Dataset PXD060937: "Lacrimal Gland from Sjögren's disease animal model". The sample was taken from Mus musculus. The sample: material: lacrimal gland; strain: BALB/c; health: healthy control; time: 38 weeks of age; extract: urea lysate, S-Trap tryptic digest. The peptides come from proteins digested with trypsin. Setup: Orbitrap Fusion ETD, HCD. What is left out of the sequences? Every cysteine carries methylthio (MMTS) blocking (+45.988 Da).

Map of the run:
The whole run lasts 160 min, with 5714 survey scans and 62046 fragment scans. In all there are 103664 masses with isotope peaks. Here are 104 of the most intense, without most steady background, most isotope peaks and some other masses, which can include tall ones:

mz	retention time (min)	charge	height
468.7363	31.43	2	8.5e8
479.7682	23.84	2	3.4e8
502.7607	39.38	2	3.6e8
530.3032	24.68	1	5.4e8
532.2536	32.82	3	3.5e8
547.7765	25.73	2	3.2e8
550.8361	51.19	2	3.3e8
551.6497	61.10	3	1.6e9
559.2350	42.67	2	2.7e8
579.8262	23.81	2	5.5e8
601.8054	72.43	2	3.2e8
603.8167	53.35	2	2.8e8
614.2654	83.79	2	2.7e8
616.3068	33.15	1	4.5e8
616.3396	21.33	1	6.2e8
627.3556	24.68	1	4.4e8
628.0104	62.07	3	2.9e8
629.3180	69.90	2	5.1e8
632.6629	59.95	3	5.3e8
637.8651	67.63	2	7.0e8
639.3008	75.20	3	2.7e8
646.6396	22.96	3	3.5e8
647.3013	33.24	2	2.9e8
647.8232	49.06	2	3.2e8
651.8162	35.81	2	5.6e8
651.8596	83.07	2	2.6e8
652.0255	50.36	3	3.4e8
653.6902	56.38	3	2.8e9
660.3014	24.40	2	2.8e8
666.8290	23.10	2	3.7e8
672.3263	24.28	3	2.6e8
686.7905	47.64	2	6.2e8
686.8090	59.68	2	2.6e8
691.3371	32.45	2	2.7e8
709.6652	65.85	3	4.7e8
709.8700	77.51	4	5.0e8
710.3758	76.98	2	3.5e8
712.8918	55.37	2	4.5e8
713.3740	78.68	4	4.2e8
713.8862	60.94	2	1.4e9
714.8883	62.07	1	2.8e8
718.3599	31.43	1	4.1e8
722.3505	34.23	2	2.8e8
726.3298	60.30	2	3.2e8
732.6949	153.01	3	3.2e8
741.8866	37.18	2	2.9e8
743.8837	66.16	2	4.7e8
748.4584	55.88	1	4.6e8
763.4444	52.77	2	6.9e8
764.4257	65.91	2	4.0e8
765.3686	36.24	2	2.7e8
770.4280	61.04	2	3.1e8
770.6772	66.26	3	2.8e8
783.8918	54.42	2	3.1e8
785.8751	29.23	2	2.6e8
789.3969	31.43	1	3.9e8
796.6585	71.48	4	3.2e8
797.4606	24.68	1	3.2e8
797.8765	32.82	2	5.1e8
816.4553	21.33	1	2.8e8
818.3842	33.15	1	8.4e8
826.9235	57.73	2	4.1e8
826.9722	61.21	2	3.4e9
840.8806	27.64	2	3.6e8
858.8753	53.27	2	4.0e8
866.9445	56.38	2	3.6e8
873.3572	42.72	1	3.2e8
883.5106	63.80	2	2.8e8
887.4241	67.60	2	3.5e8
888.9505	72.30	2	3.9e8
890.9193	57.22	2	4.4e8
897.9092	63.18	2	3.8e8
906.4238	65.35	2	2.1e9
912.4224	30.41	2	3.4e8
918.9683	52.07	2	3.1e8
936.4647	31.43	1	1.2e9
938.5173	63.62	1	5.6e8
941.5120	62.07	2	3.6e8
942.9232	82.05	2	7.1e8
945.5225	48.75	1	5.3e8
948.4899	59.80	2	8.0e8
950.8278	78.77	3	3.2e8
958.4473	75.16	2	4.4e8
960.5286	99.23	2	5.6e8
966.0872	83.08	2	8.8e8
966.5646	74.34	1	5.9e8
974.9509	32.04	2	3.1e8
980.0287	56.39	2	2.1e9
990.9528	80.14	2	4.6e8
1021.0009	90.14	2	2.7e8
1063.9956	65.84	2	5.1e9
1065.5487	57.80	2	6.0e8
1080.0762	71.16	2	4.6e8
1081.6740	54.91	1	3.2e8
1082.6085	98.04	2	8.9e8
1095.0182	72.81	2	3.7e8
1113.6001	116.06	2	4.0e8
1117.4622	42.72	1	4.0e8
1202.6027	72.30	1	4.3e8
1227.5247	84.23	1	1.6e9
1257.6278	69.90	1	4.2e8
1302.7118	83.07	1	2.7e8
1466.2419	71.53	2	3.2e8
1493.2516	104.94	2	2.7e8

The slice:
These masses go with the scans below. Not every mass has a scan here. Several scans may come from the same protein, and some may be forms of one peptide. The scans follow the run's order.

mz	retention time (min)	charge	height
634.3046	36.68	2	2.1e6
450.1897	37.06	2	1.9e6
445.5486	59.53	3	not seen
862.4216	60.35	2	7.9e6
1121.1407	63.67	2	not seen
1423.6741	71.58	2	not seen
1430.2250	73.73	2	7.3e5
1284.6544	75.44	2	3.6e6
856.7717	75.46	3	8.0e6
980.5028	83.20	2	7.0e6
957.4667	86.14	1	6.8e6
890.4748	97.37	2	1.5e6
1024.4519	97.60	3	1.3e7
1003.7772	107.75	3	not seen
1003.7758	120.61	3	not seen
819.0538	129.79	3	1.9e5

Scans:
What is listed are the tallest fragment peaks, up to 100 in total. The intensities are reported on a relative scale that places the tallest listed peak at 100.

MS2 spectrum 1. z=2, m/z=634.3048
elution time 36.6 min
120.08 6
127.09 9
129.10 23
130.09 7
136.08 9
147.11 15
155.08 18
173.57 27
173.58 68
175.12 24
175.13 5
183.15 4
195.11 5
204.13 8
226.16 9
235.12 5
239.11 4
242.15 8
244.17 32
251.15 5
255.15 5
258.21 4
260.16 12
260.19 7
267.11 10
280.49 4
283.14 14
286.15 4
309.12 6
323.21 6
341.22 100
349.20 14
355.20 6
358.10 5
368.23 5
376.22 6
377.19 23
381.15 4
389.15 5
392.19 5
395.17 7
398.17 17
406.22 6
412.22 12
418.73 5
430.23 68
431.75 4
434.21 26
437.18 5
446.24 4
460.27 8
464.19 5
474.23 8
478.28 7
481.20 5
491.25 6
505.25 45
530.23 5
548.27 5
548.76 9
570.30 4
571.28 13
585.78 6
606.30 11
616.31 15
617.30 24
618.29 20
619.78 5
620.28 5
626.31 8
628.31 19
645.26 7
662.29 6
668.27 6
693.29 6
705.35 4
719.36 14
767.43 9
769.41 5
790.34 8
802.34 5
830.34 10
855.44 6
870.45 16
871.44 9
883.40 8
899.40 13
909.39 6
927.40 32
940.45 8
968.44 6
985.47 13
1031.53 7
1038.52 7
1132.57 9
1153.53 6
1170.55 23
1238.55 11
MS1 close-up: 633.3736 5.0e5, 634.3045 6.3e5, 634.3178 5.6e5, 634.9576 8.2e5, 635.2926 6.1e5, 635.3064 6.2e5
Peaks accounted for:
y1	147.11
y2	244.17
y3	341.22
b8	830.34
b9	927.40
y1-H2O	129.10
y1-NH3	130.09
y2-H2O	226.16
y3-H2O	323.21
y8-NH3++	377.19
b9-H2O	909.39
a9	899.40
Candidates:
1. HWSSSSASPPPK: 0.90
Protein: Serine/arginine repetitive matrix protein 3 (Srrm3, Q80WV7)

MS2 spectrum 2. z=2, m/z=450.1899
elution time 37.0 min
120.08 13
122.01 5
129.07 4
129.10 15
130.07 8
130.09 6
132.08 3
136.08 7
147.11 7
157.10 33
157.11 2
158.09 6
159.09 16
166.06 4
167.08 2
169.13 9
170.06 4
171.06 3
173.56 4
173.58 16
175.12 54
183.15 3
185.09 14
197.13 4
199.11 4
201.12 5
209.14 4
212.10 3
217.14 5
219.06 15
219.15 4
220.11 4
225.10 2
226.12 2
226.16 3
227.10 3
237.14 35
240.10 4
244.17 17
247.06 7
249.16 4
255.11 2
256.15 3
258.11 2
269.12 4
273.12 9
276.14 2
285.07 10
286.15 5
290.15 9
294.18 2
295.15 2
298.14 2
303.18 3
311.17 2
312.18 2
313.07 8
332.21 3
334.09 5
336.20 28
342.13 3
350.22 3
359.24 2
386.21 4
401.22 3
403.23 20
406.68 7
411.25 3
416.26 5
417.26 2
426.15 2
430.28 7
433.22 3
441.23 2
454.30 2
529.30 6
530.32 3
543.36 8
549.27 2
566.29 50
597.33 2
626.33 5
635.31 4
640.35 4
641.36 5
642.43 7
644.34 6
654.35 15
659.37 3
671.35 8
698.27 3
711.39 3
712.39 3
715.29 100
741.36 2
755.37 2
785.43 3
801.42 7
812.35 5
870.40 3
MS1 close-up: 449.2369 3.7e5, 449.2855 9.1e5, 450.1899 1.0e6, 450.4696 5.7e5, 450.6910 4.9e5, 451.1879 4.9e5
Peaks accounted for:
y1	175.12
y2	290.15
y3	403.23
y4	566.29
y5	715.29
y6	812.35
y6++	406.68
b2	185.09
b3	334.09
y1-NH3	158.09
y2-NH3	273.12
y3-NH3	386.21
y4-NH3	549.27
y5-NH3	698.27
b2-H2O	167.08
a2	157.10
int. PC-CO	219.06
int. PC	247.06
int. CY-CO	285.07
int. CY	313.07
int. CYI	426.15
Y immonium	136.08
Candidates:
1. SPCYIDR: 0.99
Protein: Aldehyde dehydrogenase family 3 member A2 (Aldh3a2, P47740)

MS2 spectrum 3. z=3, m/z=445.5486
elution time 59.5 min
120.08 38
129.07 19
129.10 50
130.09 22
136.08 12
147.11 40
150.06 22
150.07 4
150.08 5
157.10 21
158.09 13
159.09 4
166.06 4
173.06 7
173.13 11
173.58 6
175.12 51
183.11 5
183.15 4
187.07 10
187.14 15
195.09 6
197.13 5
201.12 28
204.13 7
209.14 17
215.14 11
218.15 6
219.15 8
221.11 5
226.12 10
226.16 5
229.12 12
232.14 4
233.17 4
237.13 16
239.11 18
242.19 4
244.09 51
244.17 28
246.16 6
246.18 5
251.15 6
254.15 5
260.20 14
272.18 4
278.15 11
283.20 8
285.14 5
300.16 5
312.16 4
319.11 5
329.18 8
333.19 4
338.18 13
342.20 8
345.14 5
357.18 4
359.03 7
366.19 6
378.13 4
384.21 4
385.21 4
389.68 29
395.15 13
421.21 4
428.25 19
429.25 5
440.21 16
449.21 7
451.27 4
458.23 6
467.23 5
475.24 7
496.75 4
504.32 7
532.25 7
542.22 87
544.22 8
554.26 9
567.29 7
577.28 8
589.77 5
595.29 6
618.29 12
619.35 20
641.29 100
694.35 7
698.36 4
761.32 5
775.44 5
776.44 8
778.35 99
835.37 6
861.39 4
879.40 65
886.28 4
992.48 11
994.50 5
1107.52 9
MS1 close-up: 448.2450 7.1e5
Peaks accounted for:
y1	175.12
y2	246.16
y3	395.15
y4	542.22
y5	641.29
y6	778.35
y6++	389.68
y7	879.40
y7++	440.21
y8	992.48
y8++	496.75
y9	1107.52
y9++	554.26
y11++	618.29
b2	157.10
b7	694.35
y1-NH3	158.09
y3-NH3	378.13
y6-NH3	761.32
y7-H2O	861.39
a2	129.10
int. GA	129.07
int. AD	187.07
int. LT-CO	187.14
int. LT-H2O	197.13
int. DL-CO	201.12
int. HV-CO	209.14
int. LT	215.14
int. TH-H2O	221.11
int. DL	229.12
int. HV	237.13
int. TH	239.11
int. GAD	244.09
int. ADL	300.16
int. THV	338.18
int. GADL	357.18
int. HVF	384.21
int. LTHV	451.27
F immonium	120.08
Candidates:
1. VGADLTHVFCAR: 0.99
Protein: ATP-dependent (S)-NAD(P)H-hydrate dehydratase (Naxd, Q9CZ42)

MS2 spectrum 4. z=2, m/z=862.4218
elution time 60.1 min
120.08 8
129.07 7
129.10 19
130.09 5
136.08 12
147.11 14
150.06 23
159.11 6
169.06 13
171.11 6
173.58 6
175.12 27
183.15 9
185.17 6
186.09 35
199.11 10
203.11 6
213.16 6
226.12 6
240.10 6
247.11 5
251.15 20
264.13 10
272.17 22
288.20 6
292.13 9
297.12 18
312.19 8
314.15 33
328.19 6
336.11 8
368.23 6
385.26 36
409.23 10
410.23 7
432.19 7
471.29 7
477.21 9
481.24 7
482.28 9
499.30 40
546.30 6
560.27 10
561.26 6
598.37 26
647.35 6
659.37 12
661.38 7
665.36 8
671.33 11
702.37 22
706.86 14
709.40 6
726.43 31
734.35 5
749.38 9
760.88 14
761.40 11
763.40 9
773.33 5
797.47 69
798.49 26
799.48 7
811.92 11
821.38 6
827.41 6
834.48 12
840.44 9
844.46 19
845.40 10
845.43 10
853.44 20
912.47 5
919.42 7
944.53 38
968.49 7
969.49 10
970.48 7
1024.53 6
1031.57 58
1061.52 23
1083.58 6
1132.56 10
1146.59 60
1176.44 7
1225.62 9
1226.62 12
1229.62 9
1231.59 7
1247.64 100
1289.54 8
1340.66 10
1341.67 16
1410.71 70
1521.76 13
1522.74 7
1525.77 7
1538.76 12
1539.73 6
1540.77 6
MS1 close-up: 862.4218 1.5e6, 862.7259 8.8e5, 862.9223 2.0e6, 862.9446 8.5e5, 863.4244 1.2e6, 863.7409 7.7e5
Peaks accounted for:
y1	175.12
y2	288.20
y3	385.26
y4	499.30
y5	598.37
y6	726.43
y7	797.47
y8	944.53
y9	1031.57
y10	1146.59
y11	1247.64
y12	1410.71
y13	1538.76
b2	186.09
b3	314.15
b4	477.21
y3-NH3	368.23
y4-NH3	482.28
y6-NH3	709.40
y13-H2O++	760.88
b2-NH3	169.06
b3-NH3	297.12
int. QY-CO	264.13
int. QY	292.13
F immonium	120.08
Y immonium	136.08
Candidates:
1. GQQYTDSFAQVNPLR: 0.99
Protein: Glutathione S-transferase theta-3 (Gstt3, Q99L20)

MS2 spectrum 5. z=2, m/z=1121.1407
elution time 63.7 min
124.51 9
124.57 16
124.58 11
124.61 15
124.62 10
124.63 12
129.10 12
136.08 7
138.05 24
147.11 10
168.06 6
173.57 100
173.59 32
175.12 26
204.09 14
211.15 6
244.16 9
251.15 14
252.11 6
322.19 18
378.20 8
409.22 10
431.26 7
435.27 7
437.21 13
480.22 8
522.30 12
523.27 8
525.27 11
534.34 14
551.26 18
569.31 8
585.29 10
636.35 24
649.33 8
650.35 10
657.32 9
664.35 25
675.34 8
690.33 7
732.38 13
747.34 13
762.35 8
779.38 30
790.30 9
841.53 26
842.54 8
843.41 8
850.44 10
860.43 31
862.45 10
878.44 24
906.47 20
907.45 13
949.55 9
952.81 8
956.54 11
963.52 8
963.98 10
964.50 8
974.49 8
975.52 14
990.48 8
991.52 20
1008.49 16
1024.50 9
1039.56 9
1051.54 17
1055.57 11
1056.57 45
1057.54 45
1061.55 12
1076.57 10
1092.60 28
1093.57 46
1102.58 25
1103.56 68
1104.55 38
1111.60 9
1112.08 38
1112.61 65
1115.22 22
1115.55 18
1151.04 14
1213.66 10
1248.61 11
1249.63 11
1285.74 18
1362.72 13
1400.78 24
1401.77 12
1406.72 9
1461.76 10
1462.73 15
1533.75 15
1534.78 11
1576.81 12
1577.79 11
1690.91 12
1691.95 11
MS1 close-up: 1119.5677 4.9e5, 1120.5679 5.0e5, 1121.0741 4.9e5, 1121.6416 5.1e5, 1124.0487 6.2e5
Peaks accounted for:
y1	175.12
y7	841.53
y8	956.54
b2	251.15
b3	322.19
b4	435.27
b5	534.34
b13	1285.74
b14	1400.78
y16-NH3	1690.91
precursor-NH3++	1112.61
Candidates:
1. LHALVVGPGLGRDDLLLNNVR: 0.90
Protein: ATP-dependent (S)-NAD(P)H-hydrate dehydratase (Naxd, Q9CZ42)

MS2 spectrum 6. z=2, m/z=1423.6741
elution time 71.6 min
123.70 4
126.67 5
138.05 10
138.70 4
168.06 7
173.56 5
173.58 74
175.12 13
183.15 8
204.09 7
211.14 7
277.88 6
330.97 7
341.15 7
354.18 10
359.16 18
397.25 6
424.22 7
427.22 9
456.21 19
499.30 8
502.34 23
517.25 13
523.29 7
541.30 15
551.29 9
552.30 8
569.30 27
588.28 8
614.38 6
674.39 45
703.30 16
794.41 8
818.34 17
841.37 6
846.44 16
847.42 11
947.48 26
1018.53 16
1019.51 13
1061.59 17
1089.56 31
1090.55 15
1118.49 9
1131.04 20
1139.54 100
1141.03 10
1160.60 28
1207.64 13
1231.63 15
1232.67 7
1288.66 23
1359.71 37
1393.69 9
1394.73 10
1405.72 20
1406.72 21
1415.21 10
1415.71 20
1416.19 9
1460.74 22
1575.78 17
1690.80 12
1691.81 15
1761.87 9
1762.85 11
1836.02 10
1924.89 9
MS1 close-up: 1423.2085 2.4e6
Peaks accounted for:
y1	175.12
y4	502.34
y6	674.39
y8	846.44
y9	947.48
y10	1018.53
y11	1089.56
y12	1160.60
y13	1231.63
y14	1288.66
y15	1359.71
y16	1460.74
y17	1575.78
y18	1690.80
y19	1761.87
y20	1924.89
y25++	1139.54
b4	359.16
b5	456.21
b6	569.30
b9	794.41
y25-NH3++	1131.04
b4-H2O	341.15
b6-H2O	551.29
a6	541.30
int. PI-CO	183.15
int. PI	211.14
int. PGAGA	354.18
int. PGAGAY	517.25
y18 M+1	1691.81
Candidates:
1. VGDSPIPGAGAYADDTAGAAAATGDGDTLLR: 0.99
Protein: N(4)-(beta-N-acetylglucosaminyl)-L-asparaginase (Aga, Q64191)

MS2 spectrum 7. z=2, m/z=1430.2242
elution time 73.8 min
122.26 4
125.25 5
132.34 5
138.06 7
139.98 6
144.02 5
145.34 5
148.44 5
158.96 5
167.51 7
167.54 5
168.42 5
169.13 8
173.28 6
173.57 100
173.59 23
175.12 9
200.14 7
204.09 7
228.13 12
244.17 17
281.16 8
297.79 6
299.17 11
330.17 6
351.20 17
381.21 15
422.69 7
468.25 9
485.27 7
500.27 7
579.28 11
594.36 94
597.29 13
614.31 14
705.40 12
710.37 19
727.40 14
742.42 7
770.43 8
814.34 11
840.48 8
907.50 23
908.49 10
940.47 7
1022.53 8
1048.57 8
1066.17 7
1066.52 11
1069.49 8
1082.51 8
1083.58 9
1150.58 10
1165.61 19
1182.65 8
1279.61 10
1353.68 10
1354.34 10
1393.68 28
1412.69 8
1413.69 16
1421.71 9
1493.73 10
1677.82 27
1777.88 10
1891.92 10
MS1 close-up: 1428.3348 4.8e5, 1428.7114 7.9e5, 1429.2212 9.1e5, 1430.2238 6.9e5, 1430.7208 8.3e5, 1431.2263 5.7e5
Peaks accounted for:
y2	244.17
y6	594.36
y10	907.50
y11	1022.53
y12	1150.58
y13	1279.61
y14	1393.68
y17	1677.82
b2	228.13
b3	299.17
b5	485.27
b6	614.31
b7	727.40
b8	840.48
b10	1083.58
b11	1182.65
y7-NH3	705.40
b3-H2O	281.16
b4-NH3	381.21
b5-NH3	468.25
b6-NH3	597.29
b7-NH3	710.37
b10-NH3	1066.52
b11-NH3	1165.61
a2	200.14
precursor-NH3++	1421.71
int. SEL	330.17
int. PGPV	351.20
Candidates:
1. QVAVSELLENVGQVNEQDGGAQPGPVPK: 0.99
Protein: Wolframin (Wfs1, P56695)

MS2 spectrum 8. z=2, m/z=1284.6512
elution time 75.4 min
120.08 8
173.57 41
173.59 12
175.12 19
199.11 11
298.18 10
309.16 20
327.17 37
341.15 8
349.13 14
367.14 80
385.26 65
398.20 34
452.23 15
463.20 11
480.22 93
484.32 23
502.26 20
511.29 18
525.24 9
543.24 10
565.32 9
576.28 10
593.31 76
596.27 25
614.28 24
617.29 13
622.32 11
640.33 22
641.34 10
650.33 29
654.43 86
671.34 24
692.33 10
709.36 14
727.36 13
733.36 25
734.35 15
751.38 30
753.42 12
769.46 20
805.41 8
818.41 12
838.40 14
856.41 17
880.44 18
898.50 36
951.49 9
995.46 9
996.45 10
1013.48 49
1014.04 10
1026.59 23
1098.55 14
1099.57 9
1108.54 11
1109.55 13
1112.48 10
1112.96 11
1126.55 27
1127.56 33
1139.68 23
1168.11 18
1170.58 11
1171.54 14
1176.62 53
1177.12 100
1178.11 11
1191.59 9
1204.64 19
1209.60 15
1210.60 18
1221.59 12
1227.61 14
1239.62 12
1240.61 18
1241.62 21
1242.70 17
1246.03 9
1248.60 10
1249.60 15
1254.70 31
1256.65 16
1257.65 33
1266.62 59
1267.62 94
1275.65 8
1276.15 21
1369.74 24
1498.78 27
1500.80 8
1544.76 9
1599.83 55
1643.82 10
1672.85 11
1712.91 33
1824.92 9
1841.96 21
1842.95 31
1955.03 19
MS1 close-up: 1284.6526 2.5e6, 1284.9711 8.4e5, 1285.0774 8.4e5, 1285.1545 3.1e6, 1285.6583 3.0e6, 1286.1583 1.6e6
Peaks accounted for:
y1	175.12
y3	385.26
y4	484.32
y6	654.43
y7	769.46
y8	898.50
y9	1026.59
y10	1139.68
y11	1254.70
y12	1369.74
y13	1498.78
y14	1599.83
y15	1712.91
y16	1841.96
y17	1955.03
y21++	1176.62
b5	543.24
b6	614.28
b7	727.36
b8	856.41
y16-NH3	1824.92
y21-NH3++	1168.11
b5-H2O	525.24
b6-H2O	596.27
b7-H2O	709.36
b8-H2O	838.40
b9-H2O	951.49
precursor-H2O++	1275.65
precursor-NH3++	1276.15
int. PTQ-H2O	309.16
int. PTQ	327.17
int. PTQA	398.20
int. PTQAL	511.29
int. PTQALE	640.33
y21++ M+1	1177.12
y16 M+1	1842.95
Candidates:
1. SEPTQALELTEDDIKEDGIVPLR: 0.99
Protein: Thioredoxin-like protein 1 (Txnl1, Q8CDN6)

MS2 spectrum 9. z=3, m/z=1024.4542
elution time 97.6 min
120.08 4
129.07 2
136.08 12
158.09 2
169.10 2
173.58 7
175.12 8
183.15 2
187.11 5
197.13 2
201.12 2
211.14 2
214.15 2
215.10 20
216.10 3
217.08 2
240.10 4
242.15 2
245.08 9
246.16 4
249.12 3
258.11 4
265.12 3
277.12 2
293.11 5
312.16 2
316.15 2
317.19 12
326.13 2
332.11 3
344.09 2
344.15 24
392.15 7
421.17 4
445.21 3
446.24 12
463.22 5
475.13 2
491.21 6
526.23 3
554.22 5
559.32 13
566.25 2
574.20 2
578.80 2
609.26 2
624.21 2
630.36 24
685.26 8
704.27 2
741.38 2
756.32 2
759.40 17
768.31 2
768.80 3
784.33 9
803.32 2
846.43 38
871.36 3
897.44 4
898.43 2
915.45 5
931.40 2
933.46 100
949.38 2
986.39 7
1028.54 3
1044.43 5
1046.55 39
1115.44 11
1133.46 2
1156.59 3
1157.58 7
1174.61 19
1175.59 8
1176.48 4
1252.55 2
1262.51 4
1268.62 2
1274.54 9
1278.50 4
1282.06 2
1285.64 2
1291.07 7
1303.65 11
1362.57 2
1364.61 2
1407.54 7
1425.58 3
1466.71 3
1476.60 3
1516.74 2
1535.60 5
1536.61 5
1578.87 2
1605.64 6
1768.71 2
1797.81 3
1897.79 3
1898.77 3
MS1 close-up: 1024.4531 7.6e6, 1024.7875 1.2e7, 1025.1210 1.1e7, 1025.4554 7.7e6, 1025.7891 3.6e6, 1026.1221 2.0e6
Peaks accounted for:
y1	175.12
y2	246.16
y3	317.19
y4	446.24
y5	559.32
y6	630.36
y7	759.40
y8	846.43
y9	933.46
y10	1046.55
y11	1174.61
y12	1303.65
y13	1466.71
y16	1797.81
y23++	1291.07
y24++	1364.61
b2	215.10
b3	344.15
b4	491.21
b9	1044.43
b11	1274.54
b13	1476.60
b14	1605.64
b14++	803.32
b15	1768.71
b16++	949.38
y1-NH3	158.09
y9-H2O	915.45
y10-H2O	1028.54
y11-H2O	1156.59
y11-NH3	1157.58
y11-H2O++	578.80
y12-H2O	1285.64
y23-H2O++	1282.06
b3-H2O	326.13
a2	187.11
a3	316.15
a4	463.22
int. PL-CO	183.15
int. LS	201.12
int. PL	211.14
int. QL-CO	214.15
int. SE	217.08
int. EQ-H2O	240.10
int. QL	242.15
int. DE	245.08
int. EF-CO	249.12
int. EQ	258.11
int. EY-CO	265.12
int. EF	277.12
int. EY	293.11
int. SDE	332.11
int. CGH	344.09
int. DEF	392.15
int. YEQ	421.17
int. CGHM	475.13
int. PLCGH	554.22
int. PLCGHM	685.26
F immonium	120.08
Y immonium	136.08
Candidates:
1. VDEFPLCGHMVSDEYEQLSSEALEAAR: 0.99
Protein: Large ribosomal subunit protein uL16 (Rpl10, Q6ZWV3) (or a close relative)

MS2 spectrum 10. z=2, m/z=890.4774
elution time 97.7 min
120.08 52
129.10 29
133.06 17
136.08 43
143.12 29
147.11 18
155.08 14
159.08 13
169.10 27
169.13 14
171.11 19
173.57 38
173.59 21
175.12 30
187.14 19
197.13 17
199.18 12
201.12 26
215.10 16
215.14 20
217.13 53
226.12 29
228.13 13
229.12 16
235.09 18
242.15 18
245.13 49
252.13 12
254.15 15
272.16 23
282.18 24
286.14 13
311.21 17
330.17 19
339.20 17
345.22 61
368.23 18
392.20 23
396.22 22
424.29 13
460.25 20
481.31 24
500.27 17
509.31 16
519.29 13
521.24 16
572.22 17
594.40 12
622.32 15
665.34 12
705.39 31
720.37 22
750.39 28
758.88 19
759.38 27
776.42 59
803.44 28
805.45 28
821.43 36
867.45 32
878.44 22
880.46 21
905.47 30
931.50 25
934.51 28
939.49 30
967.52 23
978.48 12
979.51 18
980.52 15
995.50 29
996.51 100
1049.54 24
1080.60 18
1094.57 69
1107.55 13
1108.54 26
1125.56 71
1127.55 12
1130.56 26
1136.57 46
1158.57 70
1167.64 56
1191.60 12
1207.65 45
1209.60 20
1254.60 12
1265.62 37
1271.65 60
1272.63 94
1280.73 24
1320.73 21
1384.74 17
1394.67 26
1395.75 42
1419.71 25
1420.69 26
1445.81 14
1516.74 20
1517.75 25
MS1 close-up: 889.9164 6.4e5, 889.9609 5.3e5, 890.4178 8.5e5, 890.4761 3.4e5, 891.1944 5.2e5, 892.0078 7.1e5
Peaks accounted for:
y1	175.12
y3	345.22
y4	460.25
y6	720.37
y7	867.45
y8	995.50
y9	1158.57
y10	1271.65
y11	1384.74
b2	171.11
b3	228.13
b5	396.22
b6	509.31
y7-CH4SO	803.44
y8-CH4SO	931.50
y8-NH3	978.48
y9-CH4SO	1094.57
y10-CH4SO	1207.65
y10-NH3	1254.60
y11-CH4SO	1320.73
a2	143.12
a5	368.23
a6	481.31
int. GPA	226.12
int. PAL	282.18
int. N[+0.9840]GI	286.14
int. LGPA	339.20
F immonium	120.08
Y immonium	136.08
Candidates:
1. GLGPALLYQFLM[+15.9949]N[+0.9840]GIR: 0.99
Protein: Solute carrier family 25 member 35 (Slc25a35, Q5SWT3)

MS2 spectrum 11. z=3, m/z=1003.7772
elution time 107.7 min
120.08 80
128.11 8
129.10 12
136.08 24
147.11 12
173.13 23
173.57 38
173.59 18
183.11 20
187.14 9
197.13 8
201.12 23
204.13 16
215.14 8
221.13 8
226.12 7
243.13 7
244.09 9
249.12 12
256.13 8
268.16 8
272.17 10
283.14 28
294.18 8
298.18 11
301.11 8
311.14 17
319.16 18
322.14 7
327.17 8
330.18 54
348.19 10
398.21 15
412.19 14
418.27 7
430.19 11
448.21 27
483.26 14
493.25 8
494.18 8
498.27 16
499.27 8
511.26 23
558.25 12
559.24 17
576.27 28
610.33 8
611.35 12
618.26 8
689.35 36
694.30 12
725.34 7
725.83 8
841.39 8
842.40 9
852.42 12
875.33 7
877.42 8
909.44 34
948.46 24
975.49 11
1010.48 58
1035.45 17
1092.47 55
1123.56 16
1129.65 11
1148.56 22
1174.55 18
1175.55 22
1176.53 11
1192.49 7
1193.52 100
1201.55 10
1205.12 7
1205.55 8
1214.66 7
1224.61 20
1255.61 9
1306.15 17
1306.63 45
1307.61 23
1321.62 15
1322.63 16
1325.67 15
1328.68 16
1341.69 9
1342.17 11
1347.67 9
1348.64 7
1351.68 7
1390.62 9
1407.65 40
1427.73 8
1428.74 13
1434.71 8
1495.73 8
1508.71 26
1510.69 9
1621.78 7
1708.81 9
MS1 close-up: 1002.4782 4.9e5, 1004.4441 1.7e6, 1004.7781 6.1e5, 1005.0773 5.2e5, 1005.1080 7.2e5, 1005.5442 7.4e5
Peaks accounted for:
y1	147.11
y2	204.13
b2	244.09
b12	1321.62
y1-H2O	129.10
y4-H2O	330.18
F immonium	120.08
b12 M+1	1322.63
Candidates:
1. QDIKSDGFSIETCKIMVDMLDEDGSGK via the M+2 peak: 0.35
2. ETCIAEGEFLQPCPRYSWRTSEWK via the M+1 peak: 0.05
3. Q[+0.9840]DIKSDGFSIETCKIMVDMLDEDGSGK via the M+1 peak: 0.05
Protein: Calpain-2 catalytic subunit (Capn2, O08529), if the peptide is right

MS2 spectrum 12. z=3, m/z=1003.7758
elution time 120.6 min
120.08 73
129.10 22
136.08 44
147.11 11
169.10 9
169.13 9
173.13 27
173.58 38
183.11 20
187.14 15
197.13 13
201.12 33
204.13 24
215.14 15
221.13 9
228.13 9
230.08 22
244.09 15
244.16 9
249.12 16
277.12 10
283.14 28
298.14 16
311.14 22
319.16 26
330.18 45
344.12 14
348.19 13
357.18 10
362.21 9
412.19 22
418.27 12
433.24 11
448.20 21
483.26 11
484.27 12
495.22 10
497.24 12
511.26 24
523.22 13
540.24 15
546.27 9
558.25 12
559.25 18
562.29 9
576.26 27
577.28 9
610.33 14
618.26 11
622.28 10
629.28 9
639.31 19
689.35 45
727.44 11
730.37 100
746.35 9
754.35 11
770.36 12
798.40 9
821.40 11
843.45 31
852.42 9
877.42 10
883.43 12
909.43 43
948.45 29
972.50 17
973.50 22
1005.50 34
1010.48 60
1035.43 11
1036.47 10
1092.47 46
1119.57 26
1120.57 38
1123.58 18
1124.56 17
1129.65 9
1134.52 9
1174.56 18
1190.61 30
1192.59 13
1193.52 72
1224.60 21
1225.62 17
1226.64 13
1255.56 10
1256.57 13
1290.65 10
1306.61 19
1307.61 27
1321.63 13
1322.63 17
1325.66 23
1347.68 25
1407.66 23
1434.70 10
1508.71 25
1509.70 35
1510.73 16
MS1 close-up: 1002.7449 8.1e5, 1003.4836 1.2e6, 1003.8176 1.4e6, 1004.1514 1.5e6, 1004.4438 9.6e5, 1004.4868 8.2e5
Peaks accounted for:
y1	147.11
y2	204.13
b2	244.09
b3	357.18
b10++	546.27
b12	1321.63
y1-H2O	129.10
y4-H2O	330.18
F immonium	120.08
b12 M+1	1322.63
Candidates:
1. QDIKSDGFSIETCKIMVDMLDEDGSGK via the M+2 peak: 0.30
Protein: Calpain-2 catalytic subunit (Capn2, O08529), if the peptide is right

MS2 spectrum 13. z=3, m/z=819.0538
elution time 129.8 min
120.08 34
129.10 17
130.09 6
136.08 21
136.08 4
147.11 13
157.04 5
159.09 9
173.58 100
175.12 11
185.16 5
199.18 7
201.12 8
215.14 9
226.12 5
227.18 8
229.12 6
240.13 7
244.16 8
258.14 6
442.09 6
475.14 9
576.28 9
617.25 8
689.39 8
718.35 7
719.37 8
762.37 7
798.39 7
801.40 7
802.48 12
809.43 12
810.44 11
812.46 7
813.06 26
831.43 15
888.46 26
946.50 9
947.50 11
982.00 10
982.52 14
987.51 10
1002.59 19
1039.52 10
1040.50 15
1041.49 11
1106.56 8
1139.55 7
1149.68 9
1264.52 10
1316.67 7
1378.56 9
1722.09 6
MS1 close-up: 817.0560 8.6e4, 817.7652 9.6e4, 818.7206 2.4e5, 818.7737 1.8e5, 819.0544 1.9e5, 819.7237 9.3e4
Peaks accounted for:
y1	175.12
y6	718.35
y7	831.43
y8	888.46
y9	987.51
b2	227.18
b11	1106.56
a2	199.18
precursor-H2O+++	813.06
int. ASV-H2O	240.13
int. ASV	258.14
F immonium	120.08
Candidates:
1. LLGDASVSFTDNCVVGIQANTER: 0.90
2. QCVDSTLTEEDKIHATTFIEK via the M+1 peak: 0.05
More than one peptide fits the precursor and some of the fragments.
Protein: Fumarate hydratase, mitochondrial (Fh, P97807)

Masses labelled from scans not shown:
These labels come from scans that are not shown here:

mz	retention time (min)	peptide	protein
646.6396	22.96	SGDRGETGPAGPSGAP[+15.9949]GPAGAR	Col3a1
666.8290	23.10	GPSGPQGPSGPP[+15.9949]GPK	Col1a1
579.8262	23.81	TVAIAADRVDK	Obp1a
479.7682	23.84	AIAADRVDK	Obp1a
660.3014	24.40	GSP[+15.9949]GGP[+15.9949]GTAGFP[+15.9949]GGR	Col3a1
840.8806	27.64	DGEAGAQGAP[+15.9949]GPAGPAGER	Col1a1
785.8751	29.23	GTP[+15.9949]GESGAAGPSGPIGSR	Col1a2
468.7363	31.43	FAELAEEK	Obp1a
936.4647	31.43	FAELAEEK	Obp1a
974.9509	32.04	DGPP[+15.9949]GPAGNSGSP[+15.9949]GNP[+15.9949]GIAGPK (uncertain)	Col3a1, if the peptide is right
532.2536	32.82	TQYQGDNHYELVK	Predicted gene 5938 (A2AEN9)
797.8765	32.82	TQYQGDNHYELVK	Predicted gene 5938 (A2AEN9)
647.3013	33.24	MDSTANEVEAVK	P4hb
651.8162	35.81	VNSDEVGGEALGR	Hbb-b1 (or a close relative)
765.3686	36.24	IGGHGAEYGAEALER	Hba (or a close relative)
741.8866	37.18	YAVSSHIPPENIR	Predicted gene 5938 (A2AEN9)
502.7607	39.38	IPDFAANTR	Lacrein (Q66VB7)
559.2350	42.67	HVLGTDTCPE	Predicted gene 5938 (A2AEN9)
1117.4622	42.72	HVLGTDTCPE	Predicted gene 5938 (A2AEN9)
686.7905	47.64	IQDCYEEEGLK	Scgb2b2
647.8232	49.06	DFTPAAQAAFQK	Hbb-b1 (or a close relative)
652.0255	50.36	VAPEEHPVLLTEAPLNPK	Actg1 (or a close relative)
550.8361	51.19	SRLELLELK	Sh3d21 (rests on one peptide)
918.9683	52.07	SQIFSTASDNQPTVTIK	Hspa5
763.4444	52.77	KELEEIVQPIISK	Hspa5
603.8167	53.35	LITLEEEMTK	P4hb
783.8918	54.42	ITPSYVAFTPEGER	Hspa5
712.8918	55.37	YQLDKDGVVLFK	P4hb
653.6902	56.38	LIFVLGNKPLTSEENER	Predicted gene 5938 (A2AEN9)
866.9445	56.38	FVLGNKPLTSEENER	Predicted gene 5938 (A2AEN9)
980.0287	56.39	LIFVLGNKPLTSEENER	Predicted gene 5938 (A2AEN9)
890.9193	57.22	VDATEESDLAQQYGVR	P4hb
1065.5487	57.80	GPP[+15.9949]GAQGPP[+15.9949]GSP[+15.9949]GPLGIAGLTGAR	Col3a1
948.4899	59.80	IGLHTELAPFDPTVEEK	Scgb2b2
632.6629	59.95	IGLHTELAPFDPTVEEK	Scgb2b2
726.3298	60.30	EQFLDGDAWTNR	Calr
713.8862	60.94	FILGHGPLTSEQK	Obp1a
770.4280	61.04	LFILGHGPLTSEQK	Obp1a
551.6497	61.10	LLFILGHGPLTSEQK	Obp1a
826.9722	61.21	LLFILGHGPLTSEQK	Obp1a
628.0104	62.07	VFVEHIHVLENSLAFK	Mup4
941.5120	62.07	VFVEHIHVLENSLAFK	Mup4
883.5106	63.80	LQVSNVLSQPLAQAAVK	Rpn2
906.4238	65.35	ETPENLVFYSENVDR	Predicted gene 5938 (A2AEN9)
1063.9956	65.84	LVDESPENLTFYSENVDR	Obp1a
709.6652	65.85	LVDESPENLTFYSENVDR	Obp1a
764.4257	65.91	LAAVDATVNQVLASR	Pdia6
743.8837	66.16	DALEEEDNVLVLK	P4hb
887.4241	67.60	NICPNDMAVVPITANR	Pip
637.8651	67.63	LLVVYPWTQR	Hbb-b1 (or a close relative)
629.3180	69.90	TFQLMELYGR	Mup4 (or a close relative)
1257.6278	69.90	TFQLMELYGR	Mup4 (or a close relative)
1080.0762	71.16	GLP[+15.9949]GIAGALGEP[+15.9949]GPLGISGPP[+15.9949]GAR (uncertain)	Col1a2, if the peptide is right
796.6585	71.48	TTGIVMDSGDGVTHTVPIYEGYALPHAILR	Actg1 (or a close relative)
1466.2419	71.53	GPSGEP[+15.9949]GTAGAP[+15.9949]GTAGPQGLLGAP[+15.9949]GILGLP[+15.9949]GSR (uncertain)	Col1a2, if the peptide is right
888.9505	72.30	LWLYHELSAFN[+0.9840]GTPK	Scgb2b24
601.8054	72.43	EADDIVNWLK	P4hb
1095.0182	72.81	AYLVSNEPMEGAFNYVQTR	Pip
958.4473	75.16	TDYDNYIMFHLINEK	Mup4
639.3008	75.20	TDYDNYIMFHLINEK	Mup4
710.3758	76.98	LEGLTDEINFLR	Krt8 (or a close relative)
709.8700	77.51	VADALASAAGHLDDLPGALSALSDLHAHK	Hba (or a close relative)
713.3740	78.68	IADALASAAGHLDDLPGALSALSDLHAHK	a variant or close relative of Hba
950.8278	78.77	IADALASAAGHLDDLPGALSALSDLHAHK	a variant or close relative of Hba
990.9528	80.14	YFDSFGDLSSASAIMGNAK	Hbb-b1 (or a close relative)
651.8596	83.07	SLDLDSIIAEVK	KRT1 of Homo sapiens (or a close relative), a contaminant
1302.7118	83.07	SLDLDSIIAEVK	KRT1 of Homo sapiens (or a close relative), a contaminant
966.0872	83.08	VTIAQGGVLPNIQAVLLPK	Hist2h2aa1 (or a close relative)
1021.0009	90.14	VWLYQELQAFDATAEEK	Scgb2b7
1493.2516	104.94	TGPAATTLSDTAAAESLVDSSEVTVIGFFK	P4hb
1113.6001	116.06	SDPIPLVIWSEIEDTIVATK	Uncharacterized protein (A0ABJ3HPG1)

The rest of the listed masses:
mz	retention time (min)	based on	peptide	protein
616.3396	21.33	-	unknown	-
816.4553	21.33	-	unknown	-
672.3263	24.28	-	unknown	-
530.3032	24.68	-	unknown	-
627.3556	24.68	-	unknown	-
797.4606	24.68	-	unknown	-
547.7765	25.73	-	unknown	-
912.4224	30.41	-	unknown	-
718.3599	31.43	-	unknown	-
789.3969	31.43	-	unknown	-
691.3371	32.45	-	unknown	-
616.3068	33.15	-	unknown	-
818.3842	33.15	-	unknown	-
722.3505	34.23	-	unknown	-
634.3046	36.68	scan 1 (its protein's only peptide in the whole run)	HWSSSSASPPPK	Srrm3 (rests on one peptide)
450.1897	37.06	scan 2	SPCYIDR	Aldh3a2
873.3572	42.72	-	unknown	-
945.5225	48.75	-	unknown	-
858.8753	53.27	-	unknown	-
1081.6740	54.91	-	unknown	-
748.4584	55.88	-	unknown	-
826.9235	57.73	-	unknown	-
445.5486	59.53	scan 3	VGADLTHVFCAR	Naxd
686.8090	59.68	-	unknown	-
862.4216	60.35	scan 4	GQQYTDSFAQVNPLR	Gstt3
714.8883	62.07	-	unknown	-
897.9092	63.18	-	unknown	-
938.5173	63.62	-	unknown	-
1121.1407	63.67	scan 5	LHALVVGPGLGRDDLLLNNVR	Naxd
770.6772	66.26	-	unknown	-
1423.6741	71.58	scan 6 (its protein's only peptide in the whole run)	VGDSPIPGAGAYADDTAGAAAATGDGDTLLR	Aga (rests on one peptide)
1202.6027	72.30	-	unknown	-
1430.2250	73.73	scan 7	QVAVSELLENVGQVNEQDGGAQPGPVPK	Wfs1
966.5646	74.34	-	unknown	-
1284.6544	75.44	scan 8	SEPTQALELTEDDIKEDGIVPLR	Txnl1
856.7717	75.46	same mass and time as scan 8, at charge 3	SEPTQALELTEDDIKEDGIVPLR	Txnl1
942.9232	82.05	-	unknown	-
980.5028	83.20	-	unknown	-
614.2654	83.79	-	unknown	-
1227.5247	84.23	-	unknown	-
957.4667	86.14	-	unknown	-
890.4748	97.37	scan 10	GLGPALLYQFLM[+15.9949]N[+0.9840]GIR	Slc25a35
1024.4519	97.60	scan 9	VDEFPLCGHMVSDEYEQLSSEALEAAR	Rpl10 (or a close relative)
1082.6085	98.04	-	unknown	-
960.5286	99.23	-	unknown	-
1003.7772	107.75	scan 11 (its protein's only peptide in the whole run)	QDIKSDGFSIETCKIMVDMLDEDGSGK via the M+2 peak (only a guess)	Capn2, if the peptide is right (rests on one peptide)
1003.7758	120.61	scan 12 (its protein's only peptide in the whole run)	QDIKSDGFSIETCKIMVDMLDEDGSGK via the M+2 peak (only a guess)	Capn2, if the peptide is right (rests on one peptide)
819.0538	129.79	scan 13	LLGDASVSFTDNCVVGIQANTER	Fh
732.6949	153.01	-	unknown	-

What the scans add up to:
- Scans 3 and 5: 2 peptides of ATP-dependent (S)-NAD(P)H-hydrate dehydratase (Naxd, Q9CZ42). These scans cover residues 95-106 and 141-161 of its 343 residues.